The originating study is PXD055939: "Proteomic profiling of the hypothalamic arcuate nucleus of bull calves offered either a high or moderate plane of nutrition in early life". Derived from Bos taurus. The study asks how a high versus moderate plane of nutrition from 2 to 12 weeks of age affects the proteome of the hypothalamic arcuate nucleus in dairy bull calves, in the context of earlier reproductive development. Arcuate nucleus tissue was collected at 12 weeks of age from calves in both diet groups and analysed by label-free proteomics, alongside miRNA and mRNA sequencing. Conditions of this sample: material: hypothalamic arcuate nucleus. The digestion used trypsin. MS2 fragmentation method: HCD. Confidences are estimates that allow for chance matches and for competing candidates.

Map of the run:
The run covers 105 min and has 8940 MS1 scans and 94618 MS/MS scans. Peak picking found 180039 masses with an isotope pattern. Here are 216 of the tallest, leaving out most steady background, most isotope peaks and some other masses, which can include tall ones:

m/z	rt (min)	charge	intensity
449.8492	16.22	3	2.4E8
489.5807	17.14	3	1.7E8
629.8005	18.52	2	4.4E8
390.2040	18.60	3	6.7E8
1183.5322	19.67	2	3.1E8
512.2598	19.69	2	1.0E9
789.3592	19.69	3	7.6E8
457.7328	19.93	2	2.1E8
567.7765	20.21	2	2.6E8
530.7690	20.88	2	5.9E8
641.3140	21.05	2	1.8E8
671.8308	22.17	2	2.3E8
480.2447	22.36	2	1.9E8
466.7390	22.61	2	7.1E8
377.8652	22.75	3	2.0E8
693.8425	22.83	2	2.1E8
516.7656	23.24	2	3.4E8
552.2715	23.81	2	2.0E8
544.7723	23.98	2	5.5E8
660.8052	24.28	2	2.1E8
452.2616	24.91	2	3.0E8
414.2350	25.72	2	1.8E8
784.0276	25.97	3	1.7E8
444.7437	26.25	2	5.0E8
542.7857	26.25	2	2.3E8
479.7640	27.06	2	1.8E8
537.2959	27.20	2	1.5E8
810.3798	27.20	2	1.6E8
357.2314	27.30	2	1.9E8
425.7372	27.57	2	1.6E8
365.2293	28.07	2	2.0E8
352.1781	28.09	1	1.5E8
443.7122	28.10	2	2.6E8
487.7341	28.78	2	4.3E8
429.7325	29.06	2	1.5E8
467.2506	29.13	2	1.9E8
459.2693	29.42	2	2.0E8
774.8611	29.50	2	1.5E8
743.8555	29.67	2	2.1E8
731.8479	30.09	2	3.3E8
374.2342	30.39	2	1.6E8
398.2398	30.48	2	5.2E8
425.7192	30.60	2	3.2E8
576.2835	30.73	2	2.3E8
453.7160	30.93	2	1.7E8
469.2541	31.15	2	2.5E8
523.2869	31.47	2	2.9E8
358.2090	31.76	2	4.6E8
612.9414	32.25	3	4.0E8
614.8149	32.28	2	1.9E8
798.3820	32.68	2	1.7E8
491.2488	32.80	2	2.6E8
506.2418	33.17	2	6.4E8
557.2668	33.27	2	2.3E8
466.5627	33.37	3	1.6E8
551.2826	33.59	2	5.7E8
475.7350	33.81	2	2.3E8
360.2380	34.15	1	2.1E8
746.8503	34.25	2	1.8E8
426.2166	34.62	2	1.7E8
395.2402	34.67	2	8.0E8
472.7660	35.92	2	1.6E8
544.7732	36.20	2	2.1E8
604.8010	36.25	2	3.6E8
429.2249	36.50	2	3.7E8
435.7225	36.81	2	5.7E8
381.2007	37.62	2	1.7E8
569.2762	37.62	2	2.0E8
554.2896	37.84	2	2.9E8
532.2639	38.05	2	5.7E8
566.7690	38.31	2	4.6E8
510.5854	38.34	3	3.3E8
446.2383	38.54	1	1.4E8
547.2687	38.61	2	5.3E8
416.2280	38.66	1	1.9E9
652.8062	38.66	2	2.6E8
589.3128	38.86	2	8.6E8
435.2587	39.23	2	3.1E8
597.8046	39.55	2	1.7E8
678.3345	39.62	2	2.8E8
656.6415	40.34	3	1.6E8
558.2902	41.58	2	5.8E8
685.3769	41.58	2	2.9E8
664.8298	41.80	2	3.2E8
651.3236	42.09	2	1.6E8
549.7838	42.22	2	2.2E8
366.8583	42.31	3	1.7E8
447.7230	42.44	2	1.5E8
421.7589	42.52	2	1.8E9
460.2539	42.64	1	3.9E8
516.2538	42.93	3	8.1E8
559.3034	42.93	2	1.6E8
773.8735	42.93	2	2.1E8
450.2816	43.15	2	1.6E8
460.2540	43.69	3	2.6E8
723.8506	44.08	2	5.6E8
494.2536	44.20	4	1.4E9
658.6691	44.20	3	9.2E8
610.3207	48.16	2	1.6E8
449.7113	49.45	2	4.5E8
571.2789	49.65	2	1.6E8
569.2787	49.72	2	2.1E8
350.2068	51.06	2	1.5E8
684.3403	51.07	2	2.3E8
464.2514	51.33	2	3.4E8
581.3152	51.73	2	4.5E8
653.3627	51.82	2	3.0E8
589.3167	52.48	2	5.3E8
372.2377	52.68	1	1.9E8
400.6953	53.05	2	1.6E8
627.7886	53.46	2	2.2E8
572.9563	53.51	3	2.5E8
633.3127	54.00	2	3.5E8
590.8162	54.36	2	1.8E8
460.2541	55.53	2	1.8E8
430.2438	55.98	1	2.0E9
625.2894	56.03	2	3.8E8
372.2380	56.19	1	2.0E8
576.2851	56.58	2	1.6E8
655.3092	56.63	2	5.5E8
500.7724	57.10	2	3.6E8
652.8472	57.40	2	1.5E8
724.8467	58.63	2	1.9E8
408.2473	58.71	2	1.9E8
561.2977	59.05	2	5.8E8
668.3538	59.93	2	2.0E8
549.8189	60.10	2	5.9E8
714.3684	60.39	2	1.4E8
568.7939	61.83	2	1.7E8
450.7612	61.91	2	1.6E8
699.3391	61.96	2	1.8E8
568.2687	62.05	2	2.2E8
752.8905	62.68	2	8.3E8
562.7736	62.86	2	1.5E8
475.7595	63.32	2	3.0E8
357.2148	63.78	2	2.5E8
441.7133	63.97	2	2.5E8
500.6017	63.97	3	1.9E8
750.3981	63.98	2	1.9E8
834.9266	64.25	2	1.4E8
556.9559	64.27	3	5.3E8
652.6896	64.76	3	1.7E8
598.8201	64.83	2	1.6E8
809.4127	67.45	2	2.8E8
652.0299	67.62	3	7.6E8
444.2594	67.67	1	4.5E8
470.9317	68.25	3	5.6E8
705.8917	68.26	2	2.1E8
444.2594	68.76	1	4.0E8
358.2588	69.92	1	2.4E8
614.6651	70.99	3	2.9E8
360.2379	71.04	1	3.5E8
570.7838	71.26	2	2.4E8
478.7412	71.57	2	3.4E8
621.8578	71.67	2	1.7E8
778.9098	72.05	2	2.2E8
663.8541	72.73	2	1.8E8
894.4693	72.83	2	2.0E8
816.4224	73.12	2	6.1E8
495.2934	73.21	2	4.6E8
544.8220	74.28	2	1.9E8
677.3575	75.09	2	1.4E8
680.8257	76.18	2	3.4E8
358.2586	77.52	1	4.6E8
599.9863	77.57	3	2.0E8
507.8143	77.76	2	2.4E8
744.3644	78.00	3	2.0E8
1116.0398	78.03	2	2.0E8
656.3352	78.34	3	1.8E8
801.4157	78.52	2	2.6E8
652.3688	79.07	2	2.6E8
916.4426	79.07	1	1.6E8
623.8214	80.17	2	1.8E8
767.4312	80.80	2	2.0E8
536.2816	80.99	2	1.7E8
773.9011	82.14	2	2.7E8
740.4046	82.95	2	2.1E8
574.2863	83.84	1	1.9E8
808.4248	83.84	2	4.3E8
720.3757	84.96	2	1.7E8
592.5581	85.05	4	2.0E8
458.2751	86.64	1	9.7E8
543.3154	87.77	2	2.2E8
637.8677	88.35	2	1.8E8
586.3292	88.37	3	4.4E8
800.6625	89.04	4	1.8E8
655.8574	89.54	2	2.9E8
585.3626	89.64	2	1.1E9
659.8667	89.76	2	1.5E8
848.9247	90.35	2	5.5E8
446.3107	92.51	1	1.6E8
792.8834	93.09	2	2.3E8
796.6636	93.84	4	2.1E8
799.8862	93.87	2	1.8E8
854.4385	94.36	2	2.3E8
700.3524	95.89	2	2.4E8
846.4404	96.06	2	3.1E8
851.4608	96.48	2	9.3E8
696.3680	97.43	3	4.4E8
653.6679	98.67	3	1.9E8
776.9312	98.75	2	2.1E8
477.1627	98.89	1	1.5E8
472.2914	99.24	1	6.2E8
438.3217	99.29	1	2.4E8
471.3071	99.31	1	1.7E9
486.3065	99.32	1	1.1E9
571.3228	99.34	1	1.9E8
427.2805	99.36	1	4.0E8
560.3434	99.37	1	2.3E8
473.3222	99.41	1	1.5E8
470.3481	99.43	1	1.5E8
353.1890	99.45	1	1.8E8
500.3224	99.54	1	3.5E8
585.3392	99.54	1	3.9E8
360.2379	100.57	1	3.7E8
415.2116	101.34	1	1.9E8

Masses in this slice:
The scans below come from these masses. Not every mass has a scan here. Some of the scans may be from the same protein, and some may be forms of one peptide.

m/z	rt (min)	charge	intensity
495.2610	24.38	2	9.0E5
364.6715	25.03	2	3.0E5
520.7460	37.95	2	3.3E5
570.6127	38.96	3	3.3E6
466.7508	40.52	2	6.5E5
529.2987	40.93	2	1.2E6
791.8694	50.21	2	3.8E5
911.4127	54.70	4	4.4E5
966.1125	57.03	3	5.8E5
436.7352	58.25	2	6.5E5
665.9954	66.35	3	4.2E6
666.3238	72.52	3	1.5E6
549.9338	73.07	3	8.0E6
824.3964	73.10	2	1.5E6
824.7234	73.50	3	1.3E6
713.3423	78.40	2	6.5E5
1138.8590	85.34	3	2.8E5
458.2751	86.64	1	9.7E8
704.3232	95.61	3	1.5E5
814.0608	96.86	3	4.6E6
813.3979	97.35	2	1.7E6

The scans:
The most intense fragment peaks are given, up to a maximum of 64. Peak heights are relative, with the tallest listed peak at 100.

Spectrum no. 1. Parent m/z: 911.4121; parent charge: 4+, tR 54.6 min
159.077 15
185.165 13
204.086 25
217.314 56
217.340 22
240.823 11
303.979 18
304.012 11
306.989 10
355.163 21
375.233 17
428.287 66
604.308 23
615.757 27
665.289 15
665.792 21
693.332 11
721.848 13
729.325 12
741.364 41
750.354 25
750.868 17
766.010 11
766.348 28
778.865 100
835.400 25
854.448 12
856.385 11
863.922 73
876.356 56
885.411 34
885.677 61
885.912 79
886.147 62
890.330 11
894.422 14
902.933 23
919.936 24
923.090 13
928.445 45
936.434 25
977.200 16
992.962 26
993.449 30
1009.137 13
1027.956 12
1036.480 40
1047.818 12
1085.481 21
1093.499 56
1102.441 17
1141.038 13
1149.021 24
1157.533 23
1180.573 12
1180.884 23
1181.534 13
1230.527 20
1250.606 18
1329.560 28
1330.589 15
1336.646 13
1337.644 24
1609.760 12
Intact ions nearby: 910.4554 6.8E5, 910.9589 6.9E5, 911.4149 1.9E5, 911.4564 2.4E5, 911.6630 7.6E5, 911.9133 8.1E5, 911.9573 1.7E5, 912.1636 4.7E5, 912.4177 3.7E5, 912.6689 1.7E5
Interpretation: GESTEDKEPEQVQNSEEGLGGGSSEDLLHNDTVR
Confidence in the match: 99%
Could also be: none
From: Hepatoma-derived growth factor-related protein 2 (HDGFL2, F1MT65)
Fragment annotation: 778.865 y15++ | 863.922 y17++ | 1093.499 y21++ | 876.356 b8 | 928.445 y18++ | 741.364 y6 | 1036.480 y20++ | 1329.560 b12 | 615.757 b11++ | 992.962 y19++ | 835.400 y16++ | 750.354 y14++ | 1149.021 y22-NH3++ | 919.936 y18-NH3++ | 1157.533 y22++ | 604.308 y5 | 355.163 PEQ internal | 665.792 b12++ 13C | 1230.527 b11 | 1102.441 b10 | 375.233 y3 | 665.289 b12++ | 159.077 a2 | 923.090 y26+++ | 721.848 y13++ | 1027.956 y20-NH3++ | 854.448 y7 | 729.325 b13++ | 693.332 y12++

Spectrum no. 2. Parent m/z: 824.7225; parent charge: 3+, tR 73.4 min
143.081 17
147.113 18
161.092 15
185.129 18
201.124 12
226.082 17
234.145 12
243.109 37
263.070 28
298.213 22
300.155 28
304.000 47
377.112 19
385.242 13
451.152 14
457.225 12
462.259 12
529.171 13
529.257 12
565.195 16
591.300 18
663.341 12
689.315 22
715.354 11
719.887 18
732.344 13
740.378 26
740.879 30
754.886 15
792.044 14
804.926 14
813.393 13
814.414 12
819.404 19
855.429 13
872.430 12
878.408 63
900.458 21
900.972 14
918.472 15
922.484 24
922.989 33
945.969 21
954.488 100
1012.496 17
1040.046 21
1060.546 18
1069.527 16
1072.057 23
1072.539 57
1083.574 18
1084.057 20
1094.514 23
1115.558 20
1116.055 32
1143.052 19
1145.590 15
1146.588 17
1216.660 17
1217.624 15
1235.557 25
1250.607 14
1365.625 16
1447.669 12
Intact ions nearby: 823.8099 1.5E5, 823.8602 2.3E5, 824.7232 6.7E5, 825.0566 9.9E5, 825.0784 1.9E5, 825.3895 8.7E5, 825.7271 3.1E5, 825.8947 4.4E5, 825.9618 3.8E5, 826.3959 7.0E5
Interpretation: STM(+15.99)DNPTTTQYANLM(+15.99)HNFILK
Confidence in the match: 90%
Could also be: none
From: Dynein light chain roadblock-type 1 (DYNLRB1, Q3T140)
Fragment annotation: 954.488 y16++ | 945.969 y16-NH3++ | 147.113 y1 | 1216.660 y10 | 565.195 b5 | 918.472 y7 | 161.092 a2 | 804.926 y13++ | 451.152 b4 | 855.429 y14++

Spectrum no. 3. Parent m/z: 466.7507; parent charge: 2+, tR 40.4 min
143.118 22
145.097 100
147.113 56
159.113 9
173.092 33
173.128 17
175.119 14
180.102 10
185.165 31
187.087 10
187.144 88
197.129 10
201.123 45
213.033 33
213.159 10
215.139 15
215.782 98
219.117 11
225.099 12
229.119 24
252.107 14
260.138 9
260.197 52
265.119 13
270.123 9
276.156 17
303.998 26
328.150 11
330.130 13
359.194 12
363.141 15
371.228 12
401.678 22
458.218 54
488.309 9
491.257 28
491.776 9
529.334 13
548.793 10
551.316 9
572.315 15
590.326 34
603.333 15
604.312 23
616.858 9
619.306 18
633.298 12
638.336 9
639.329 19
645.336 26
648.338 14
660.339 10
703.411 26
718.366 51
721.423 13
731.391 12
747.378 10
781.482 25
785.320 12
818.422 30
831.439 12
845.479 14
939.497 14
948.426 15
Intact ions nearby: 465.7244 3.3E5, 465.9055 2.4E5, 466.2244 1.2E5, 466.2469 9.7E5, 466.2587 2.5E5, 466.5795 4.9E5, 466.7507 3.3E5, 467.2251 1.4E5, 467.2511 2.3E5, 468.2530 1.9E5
Interpretation: TLDDVIEK
Confidence in the match: 99%
Could also be: none
From: Pitrilysin metalloproteinase 1 (PITRM1, F1MFA3)
Fragment annotation: 187.144 a2 | 147.113 y1 | 718.366 y6 | 639.329 b6-H2O | 276.156 y2 | 215.139 b2 | 603.333 y5 | 330.130 DDV internal | 831.439 y7 | 371.228 y3-H2O | 197.129 b2-H2O | 488.309 y4

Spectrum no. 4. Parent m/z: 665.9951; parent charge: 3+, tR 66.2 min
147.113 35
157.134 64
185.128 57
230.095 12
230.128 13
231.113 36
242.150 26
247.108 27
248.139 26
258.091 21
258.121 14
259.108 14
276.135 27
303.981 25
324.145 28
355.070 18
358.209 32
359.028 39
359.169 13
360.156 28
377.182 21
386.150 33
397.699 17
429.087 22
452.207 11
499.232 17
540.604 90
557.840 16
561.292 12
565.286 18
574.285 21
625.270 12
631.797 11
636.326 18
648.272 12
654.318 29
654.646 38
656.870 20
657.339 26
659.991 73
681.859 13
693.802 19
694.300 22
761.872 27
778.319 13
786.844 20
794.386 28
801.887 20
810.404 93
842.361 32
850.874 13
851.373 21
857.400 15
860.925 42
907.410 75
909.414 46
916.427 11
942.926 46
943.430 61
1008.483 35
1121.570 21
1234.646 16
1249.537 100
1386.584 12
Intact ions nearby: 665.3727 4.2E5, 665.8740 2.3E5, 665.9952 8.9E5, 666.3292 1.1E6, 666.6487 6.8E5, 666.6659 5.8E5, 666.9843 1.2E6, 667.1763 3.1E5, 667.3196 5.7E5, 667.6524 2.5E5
Interpretation: QFTPC(+57.02)QLLVDHANNPNK
Confidence in the match: 99%
Could also be: none
From: Trifunctional enzyme subunit alpha, mitochondrial (HADHA, Q3SZ00)
Fragment annotation: 810.404 y14++ | 540.604 y14+++ | 659.991 prec-H2O+++ | 909.414 y8 | 860.925 y15++ | 147.113 y1 | 1008.483 y9 | 386.150 PC(+57.02)Q internal | 358.209 y3 | 794.386 y7 | 360.156 b3-NH3 | 761.872 y13++ | 276.135 b2 | 248.139 a2 | 657.339 y6 | 574.285 y15+++ | 377.182 b3 | 1121.570 y10 | 801.887 y14-NH3++ | 397.699 y7++ | 499.232 PC(+57.02)QL internal | 1234.646 y11 | 857.400 b7-H2O | 258.121 b2-H2O | 259.108 b2-NH3 | 359.169 b3-H2O | 681.859 y12++ | 561.292 y10++ | 916.427 b16-H2O++

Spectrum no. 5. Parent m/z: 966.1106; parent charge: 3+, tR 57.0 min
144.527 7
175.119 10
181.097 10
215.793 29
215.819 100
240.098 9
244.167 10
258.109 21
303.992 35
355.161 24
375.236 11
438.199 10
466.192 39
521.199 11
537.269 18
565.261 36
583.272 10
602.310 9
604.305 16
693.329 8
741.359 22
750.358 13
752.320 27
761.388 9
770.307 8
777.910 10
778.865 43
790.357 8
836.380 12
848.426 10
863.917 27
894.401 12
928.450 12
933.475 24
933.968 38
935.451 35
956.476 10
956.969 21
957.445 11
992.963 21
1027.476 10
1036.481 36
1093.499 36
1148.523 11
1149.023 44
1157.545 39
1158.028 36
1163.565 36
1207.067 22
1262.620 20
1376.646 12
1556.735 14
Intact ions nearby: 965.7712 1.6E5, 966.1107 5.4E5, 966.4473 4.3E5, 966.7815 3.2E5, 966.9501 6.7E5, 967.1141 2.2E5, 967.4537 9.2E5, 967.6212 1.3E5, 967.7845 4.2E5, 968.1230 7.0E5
Against scan 1, the neutral mass is about 746.31 Da lighter. Shared peaks include scan 1's y14++, y15++, y17++, y18++, y19++, y20++, y21++ and y22++.
Interpretation: EPEQVQNSEEGLGGGSSEDLLHNDTVR
Confidence in the match: 99%
Could also be: none
From: Hepatoma-derived growth factor-related protein 2 (HDGFL2, F1MT65)
Fragment annotation: 1149.023 y22-NH3++ | 778.865 y15++ | 1157.545 y22++ | 466.192 b4-H2O | 1036.481 y20++ | 1093.499 y21++ | 565.261 b5-H2O | 863.917 y17++ | 355.161 PEQ internal | 741.359 y6 | 1207.067 y23++ | 258.109 EQ internal | 992.963 y19++ | 604.305 y5 | 1556.735 y15 | 750.358 y14++ | 928.450 y18++ | 894.401 b8-H2O | 1148.523 y22-H2O++ | 375.236 y3 | 1027.476 y20-H2O++ | 175.119 y1 | 583.272 b5 | 240.098 EQ-H2O internal | 693.329 y12++

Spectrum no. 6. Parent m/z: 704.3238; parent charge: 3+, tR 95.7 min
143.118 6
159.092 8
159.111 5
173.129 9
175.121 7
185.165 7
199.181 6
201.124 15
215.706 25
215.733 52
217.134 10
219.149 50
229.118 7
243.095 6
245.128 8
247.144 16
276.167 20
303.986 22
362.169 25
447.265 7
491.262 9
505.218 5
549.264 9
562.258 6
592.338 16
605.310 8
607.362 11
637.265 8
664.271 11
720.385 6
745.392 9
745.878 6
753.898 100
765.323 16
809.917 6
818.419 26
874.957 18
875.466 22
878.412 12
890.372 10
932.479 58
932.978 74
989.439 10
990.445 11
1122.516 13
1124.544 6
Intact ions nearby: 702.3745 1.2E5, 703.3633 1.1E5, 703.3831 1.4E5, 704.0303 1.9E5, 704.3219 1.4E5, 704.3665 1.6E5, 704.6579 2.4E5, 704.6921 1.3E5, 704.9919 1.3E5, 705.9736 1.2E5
Interpretation: TYHFDPEVPFLQMDDTR
Confidence in the match: 90%
Could also be: none
From: Alpha-mannosidase (MAN2A2, E1BGJ4)
Fragment annotation: 276.167 y2 | 765.323 y6 | 1122.516 y9 | 878.412 y7 | 664.271 b5 | 990.445 b8 13C | 890.372 b7 | 989.439 b8 | 637.265 y5 | 175.121 y1

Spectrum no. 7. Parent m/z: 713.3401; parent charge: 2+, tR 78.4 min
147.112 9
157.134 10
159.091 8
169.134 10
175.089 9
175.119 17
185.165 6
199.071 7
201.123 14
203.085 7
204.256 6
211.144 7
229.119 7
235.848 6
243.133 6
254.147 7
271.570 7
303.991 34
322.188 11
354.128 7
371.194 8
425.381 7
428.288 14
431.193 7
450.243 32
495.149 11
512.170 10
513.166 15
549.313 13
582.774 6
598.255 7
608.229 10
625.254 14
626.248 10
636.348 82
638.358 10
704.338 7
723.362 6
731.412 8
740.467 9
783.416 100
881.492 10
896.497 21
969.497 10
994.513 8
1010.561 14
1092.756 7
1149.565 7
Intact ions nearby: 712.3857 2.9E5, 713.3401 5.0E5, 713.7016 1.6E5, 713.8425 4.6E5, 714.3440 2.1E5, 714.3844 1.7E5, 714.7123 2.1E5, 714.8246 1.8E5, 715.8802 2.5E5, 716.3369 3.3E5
Interpretation: EDGNNLFSVQFR
Confidence in the match: 99%
Could also be: none
From: Pitrilysin metalloproteinase 1 (PITRM1, F1MFA3)
Fragment annotation: 783.416 y6 | 636.348 y5 | 450.243 y3 | 896.497 y7 | 175.119 y1 | 513.166 b5-NH3 | 625.254 b6-H2O | 549.313 y4 | 322.188 y2 | 626.248 b6-NH3 | 512.170 b5-H2O | 704.338 prec-H2O++

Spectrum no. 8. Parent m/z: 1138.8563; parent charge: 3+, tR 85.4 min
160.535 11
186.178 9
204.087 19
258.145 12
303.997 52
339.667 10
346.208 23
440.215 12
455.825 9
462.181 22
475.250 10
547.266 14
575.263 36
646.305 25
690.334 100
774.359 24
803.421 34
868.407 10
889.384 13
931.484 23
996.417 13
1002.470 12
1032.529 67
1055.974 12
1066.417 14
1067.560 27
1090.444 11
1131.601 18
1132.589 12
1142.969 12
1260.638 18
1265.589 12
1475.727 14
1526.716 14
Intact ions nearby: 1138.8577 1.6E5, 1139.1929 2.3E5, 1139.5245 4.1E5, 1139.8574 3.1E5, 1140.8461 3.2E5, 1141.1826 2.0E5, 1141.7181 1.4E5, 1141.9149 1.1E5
Interpretation: PGC(+57.02)FIAGADLNM(+15.99)LNSC(+57.02)TTSQEVTQISQEAQK
Confidence in the match: 99%
Could also be: none
From: Trifunctional enzyme subunit alpha, mitochondrial (HADHA, Q3SZ00)
Fragment annotation: 690.334 y6 | 1032.529 y9 | 575.263 b5 | 803.421 y7 | 646.305 b6 | 774.359 b8 | 346.208 y3 | 931.484 y8 | 462.181 b4 | 1131.601 y10 | 1260.638 y11 | 1475.727 y13 | 547.266 a5 | 889.384 b9 | 258.145 y2-NH3 | 1002.470 b10 | 475.250 y4

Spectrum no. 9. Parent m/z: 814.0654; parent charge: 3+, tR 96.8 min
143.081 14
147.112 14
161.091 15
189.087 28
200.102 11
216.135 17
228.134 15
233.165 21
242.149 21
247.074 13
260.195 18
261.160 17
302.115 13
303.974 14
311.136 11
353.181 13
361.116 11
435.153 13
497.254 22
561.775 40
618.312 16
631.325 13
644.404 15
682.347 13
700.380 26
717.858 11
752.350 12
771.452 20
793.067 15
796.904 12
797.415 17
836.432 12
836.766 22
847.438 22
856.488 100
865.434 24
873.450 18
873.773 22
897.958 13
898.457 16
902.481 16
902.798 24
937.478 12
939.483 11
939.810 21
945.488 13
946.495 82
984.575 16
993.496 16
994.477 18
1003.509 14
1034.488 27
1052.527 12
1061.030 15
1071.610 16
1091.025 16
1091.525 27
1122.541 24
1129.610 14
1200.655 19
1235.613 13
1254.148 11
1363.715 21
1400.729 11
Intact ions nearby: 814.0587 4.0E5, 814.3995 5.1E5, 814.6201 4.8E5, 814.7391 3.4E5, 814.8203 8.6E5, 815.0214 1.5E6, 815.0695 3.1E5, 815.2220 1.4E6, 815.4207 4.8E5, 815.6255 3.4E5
Interpretation: STMDNPTTTQYANLMHNFILK
Confidence in the match: 90%
Could also be: none
From: Dynein light chain roadblock-type 1 (DYNLRB1, Q3T140)
Fragment annotation: 946.495 y16++ | 189.087 b2 | 847.438 y14++ | 1363.715 y11 | 771.452 y6 | 1200.655 y10 | 260.195 y2 | 898.457 y15++ 13C | 902.481 y7 | 161.091 a2 | 1061.030 y18++ | 1129.610 y9 | 1003.509 y17++ | 147.112 y1 | 897.958 y15++ | 435.153 b4 | 302.115 b3-H2O | 1052.527 y18-NH3++ | 937.478 y16-H2O++ | 796.904 y13++ | 361.116 MDN internal
Another precursor seems to contribute: KLHDEEIQELQAQIQEQHVQIDMDVSKPDLTAALR/5 at m/z 814.62, with 644.404 y6 | 752.350 b6 | 856.488 y8 | 865.434 b7 | 984.575 y9 | 993.496 b8 | 1071.610 y10 | 1122.541 b9

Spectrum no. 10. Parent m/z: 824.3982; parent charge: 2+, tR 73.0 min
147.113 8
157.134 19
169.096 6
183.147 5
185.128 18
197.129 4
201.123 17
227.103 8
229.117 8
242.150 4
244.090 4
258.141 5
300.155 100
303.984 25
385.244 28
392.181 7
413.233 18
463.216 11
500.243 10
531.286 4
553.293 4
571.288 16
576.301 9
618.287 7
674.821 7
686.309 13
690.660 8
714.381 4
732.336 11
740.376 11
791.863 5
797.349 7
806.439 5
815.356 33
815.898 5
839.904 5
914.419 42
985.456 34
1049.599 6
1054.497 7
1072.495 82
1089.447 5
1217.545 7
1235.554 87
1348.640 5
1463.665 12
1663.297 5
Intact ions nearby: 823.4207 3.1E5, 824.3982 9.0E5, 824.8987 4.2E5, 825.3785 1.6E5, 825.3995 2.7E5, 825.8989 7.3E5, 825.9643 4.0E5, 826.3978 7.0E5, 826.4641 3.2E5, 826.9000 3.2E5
Interpretation: ALDIYSAVEDASHEK
Confidence in the match: 99%
Could also be: none
From: Cocaine- and amphetamine-regulated transcript protein (CARTPT, Q68RJ9)
Fragment annotation: 300.155 b3 | 1235.554 y11 | 1072.495 y10 | 914.419 y8 | 985.456 y9 | 815.356 y7 | 385.244 a4 | 157.134 a2 | 413.233 b4 | 185.128 b2 | 201.123 LD-CO internal | 571.288 y5 | 686.309 y6 | 1463.665 y13 | 732.336 y13++ | 500.243 y4 | 576.301 b5 | 147.113 y1 | 229.117 LD internal | 618.287 y11++ | 674.821 y12++ | 797.349 y7-H2O | 392.181 DIY internal | 1348.640 y12 | 258.141 y2-H2O

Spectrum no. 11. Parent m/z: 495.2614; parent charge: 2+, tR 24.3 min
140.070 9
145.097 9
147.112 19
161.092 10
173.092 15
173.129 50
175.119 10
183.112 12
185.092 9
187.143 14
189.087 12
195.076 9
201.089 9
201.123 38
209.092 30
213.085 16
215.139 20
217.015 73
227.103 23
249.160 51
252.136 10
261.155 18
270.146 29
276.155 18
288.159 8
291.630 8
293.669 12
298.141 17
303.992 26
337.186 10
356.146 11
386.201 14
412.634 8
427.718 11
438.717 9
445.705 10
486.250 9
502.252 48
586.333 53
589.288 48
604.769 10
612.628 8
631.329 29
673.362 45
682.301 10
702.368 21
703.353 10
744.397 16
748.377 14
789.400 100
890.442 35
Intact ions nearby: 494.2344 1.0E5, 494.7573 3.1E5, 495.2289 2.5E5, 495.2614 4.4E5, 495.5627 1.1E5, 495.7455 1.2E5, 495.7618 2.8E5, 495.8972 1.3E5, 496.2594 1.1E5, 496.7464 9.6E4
Interpretation: VTSLSPEEK
Confidence in the match: 99%
Could also be: none
From: Pitrilysin metalloproteinase 1 (PITRM1, F1MFA3)
Fragment annotation: 789.400 y7 | 173.129 a2 | 589.288 y5 | 502.252 y4 | 201.123 b2 | 890.442 y8 | 209.092 PE-H2O internal | 270.146 b3-H2O | 227.103 PE internal | 702.368 y6 | 147.112 y1 | 276.155 y2 | 386.201 y7-H2O++ | 189.087 TS internal | 183.112 b2-H2O | 356.146 PEE internal | 161.092 TS-CO internal | 185.092 SP internal | 486.250 prec-H2O++ | 288.159 b3

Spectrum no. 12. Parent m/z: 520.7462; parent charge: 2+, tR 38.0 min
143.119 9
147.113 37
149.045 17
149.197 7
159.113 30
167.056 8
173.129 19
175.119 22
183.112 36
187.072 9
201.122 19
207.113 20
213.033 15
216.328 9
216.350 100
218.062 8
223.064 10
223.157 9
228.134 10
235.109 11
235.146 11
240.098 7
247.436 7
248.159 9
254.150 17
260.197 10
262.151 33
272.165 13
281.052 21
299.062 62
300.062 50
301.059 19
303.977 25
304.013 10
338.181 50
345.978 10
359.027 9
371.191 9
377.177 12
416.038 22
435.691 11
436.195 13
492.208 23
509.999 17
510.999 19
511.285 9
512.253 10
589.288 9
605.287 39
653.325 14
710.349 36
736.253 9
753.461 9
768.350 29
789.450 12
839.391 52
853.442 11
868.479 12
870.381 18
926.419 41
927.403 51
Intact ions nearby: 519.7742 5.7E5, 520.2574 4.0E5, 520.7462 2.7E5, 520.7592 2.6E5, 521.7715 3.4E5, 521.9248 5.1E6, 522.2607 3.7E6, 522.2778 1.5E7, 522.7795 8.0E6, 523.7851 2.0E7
Interpretation: LGC(+57.02)GSLDYR
Confidence in the match: 99%
Could also be: none
From: Pitrilysin metalloproteinase 1 (PITRM1, F1MFA3)
Fragment annotation: 927.403 y8 | 338.181 y2 | 710.349 y6 | 175.119 y1 | 870.381 y7 | 653.325 y5 | 435.691 y7++ | 143.119 a2

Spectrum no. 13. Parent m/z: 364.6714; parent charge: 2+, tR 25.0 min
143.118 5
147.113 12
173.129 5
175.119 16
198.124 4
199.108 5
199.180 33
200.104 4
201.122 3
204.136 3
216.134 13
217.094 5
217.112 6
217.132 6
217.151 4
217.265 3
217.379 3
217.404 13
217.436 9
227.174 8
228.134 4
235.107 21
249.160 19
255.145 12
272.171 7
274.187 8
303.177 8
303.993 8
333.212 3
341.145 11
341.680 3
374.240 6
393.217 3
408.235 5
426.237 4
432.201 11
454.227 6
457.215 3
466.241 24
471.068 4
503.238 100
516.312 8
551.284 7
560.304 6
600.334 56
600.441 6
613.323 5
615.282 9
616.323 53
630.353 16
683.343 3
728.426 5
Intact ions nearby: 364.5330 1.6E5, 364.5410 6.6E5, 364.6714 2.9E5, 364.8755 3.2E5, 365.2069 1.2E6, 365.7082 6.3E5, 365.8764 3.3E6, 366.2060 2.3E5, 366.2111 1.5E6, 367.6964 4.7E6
Interpretation: unassigned

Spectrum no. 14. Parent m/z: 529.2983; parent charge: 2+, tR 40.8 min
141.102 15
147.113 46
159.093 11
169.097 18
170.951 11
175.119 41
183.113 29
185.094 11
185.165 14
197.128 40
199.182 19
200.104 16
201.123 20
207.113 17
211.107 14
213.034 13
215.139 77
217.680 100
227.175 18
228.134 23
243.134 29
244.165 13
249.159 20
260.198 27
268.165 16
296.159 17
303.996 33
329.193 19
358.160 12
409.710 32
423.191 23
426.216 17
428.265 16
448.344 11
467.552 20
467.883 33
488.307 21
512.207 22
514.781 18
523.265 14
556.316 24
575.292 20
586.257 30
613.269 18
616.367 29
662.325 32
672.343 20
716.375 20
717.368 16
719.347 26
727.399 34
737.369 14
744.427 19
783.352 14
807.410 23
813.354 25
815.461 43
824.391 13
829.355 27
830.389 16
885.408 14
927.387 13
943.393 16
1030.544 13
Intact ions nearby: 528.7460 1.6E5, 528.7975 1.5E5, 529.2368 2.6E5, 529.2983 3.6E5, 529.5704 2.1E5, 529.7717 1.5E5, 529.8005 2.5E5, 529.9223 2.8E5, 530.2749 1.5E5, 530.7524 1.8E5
Interpretation: ELAQQVELK
Confidence in the match: 99%
Could also be: none
From: Pitrilysin metalloproteinase 1 (PITRM1, F1MFA3)
Fragment annotation: 215.139 a2 | 147.113 y1 | 815.461 y7 | 727.399 y6-NH3 | 243.134 b2 | 616.367 y5 | 260.198 y2 | 488.307 y4 | 744.427 y6 | 296.159 b3-H2O
Another precursor seems to contribute: HQAFEAELSANQSR/3 at m/z 529.92, with 175.119 y1 | 575.292 y5 | 613.269 b5 | 662.325 y6 | 813.354 b7

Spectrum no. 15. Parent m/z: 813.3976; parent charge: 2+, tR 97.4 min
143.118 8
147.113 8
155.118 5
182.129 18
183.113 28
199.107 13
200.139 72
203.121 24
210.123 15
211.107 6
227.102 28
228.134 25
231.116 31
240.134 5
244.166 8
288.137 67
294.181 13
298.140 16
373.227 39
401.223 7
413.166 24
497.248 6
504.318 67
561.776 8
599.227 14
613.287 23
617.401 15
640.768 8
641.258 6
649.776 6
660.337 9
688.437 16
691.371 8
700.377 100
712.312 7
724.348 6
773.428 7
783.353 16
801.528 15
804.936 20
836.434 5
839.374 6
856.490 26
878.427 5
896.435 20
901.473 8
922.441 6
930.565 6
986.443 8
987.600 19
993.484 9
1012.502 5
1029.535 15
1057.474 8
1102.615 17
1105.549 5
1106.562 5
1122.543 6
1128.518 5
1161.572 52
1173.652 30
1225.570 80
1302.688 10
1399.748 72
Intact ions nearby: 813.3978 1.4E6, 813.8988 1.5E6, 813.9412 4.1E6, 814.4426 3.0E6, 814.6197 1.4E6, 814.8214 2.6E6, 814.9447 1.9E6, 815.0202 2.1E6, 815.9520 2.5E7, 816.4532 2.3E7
Interpretation: MVGIPAAFDMM(+15.99)LTGR
Confidence in the match: 50%
Could also be: MVGIPAAFDM(+15.99)MLTGR 45%
From: Trifunctional enzyme subunit alpha, mitochondrial (HADHA, Q3SZ00)
Fragment annotation for the leading candidate: 1225.570 y11 | 288.137 b3 | 1161.572 y11-CH4SO | 373.227 a4 | 231.116 b2 | 203.121 a2 | 613.287 y11++ | 993.484 y9-CH4SO | 1057.474 y9 | 986.443 y8 | 401.223 b4 | 724.348 y6 | 922.441 y8-CH4SO | 839.374 y7 | 240.134 PAA internal | 1128.518 y10
Another precursor seems to contribute: QVPEADGELALPLFK/2 at m/z 813.94, with 147.113 y1 | 228.134 b2 | 294.181 y2 | 504.318 y4 | 617.401 y5 | 688.437 y6 | 801.528 y7 | 930.565 y8 | 1102.615 y10 | 1173.652 y11 | 1302.688 y12 | 1399.748 y13

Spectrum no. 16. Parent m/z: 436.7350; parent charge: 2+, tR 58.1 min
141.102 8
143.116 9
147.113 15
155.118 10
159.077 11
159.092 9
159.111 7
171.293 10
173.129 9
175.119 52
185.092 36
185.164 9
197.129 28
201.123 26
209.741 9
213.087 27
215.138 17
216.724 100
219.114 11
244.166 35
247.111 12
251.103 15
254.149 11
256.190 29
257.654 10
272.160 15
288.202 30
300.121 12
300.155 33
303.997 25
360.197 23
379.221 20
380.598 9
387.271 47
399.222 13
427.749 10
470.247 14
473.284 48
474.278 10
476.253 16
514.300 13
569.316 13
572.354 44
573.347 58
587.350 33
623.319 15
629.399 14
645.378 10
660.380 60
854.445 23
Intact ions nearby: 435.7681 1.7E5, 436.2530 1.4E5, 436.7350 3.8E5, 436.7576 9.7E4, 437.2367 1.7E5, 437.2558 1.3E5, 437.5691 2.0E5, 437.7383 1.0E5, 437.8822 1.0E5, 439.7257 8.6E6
Interpretation: DPSWVIR
Confidence in the match: 99%
Could also be: none
From: Pitrilysin metalloproteinase 1 (PITRM1, F1MFA3)
Fragment annotation: 660.380 y5 | 573.347 y4 | 175.119 y1 | 387.271 y3 | 185.092 a2 | 288.202 y2 | 213.087 b2 | 379.221 y6++ | 300.121 b3 | 159.092 immonium W

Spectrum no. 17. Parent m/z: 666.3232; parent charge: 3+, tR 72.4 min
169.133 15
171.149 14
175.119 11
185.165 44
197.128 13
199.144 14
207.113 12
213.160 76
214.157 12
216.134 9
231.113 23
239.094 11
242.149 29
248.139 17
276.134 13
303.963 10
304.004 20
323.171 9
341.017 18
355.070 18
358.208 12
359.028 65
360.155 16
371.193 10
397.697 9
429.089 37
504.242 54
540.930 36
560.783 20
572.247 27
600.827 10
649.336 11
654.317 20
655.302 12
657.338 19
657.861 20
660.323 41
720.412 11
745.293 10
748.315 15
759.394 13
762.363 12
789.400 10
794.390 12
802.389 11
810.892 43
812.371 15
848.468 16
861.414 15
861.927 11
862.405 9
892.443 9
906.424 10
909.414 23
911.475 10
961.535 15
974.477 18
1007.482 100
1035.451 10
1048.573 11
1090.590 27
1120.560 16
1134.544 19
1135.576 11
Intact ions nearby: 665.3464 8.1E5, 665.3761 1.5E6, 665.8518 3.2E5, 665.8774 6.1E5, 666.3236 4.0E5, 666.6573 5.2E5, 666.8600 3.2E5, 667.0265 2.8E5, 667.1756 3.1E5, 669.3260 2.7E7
Relative to scan 4, this peptide measures about 0.98 Da heavier. Shared peaks include that scan's b2, y3, y6, y7, y7++ and y8. Moved by the same mass, divided by the ion's charge: scan 4's y13++ to 762.363, y14++ to 810.892, y14+++ to 540.930, y15++ to 861.414.
Interpretation: QFTPC(+57.02)Q(+0.98)LLVDHANNPNK
Confidence in the match: 85%
Could also be: none
From: Trifunctional enzyme subunit alpha, mitochondrial (HADHA, Q3SZ00)
Fragment annotation: 810.892 y14++ | 660.323 prec-H2O+++ | 540.930 y14+++ | 909.414 y8 | 657.338 y6 | 248.139 a2 | 360.155 b3-NH3 | 861.414 y15++ | 276.134 b2 | 794.390 y7 | 358.208 y3 | 762.363 y13++ | 802.389 y14-NH3++ | 745.293 b6-H2O | 397.697 y7++

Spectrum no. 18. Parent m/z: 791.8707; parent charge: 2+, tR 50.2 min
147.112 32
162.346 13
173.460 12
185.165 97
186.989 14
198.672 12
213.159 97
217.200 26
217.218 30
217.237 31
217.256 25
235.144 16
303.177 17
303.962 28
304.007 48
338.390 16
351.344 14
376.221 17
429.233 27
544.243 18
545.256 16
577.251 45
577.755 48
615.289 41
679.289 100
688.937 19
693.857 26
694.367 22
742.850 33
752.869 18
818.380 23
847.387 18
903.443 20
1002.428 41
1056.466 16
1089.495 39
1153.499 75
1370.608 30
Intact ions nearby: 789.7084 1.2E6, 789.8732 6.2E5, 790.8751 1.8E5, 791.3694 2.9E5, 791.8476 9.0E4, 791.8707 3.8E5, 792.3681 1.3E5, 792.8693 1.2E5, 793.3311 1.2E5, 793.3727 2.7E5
Interpretation: LVTDPTFEPC(+57.02)QM(+15.99)K selected as M+1
Confidence in the match: 60%
Could also be: LVTDPTFEP(+15.99)C(+57.02)QMK selected as M+1 10%
From: Pitrilysin metalloproteinase 1 (PITRM1, F1MFA3), if the peptide is right
Fragment annotation for the leading candidate: 679.289 y5 | 213.159 b2 | 185.165 a2 | 1153.499 y9 | 577.755 y9++ 13C | 577.251 y9++ | 615.289 y5-CH4SO | 1089.495 y9-CH4SO | 147.112 y1 | 429.233 b4 | 903.443 b8 | 545.256 y9-CH4SO++

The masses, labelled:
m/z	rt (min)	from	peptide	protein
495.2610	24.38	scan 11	VTSLSPEEK	PITRM1
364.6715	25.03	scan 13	not assigned	-
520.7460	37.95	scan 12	LGC(+57.02)GSLDYR	PITRM1
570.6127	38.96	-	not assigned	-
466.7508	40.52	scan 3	TLDDVIEK	PITRM1
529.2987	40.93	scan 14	ELAQQVELK	PITRM1
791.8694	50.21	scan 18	LVTDPTFEPC(+57.02)QM(+15.99)K selected as M+1 (uncertain)	PITRM1, if the peptide is right
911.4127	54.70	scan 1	GESTEDKEPEQVQNSEEGLGGGSSEDLLHNDTVR	HDGFL2
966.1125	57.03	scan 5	EPEQVQNSEEGLGGGSSEDLLHNDTVR	HDGFL2
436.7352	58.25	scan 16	DPSWVIR	PITRM1
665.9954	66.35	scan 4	QFTPC(+57.02)QLLVDHANNPNK	HADHA
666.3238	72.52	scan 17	QFTPC(+57.02)Q(+0.98)LLVDHANNPNK	HADHA
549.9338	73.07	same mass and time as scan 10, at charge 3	ALDIYSAVEDASHEK	CARTPT
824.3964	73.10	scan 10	ALDIYSAVEDASHEK	CARTPT
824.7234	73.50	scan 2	STM(+15.99)DNPTTTQYANLM(+15.99)HNFILK	DYNLRB1
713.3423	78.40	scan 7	EDGNNLFSVQFR	PITRM1
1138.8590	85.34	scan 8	PGC(+57.02)FIAGADLNM(+15.99)LNSC(+57.02)TTSQEVTQISQEAQK	HADHA
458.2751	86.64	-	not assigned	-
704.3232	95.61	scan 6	TYHFDPEVPFLQMDDTR	MAN2A2
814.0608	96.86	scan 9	STMDNPTTTQYANLMHNFILK	DYNLRB1
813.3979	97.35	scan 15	MVGIPAAFDMM(+15.99)LTGR (site uncertain)	HADHA

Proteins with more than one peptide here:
- Scans 1 and 5: 2 peptides of Hepatoma-derived growth factor-related protein 2 (HDGFL2, F1MT65). These scans cover residues 610-643 of its 673 residues.
- Scans 3, 7, 11, 12, 14 and 16: 6 peptides of Pitrilysin metalloproteinase 1 (PITRM1, F1MFA3). These scans cover residues 80-91, 409-416, 524-532, 623-640 and 1023-1029 of its 1031 residues. Scan 18 may belong here too.
- Scans 4, 8, 15 and 17: 3 peptides of Trifunctional enzyme subunit alpha, mitochondrial (HADHA, Q3SZ00). These scans cover residues 95-125, 191-205 and 743-759 of its 763 residues.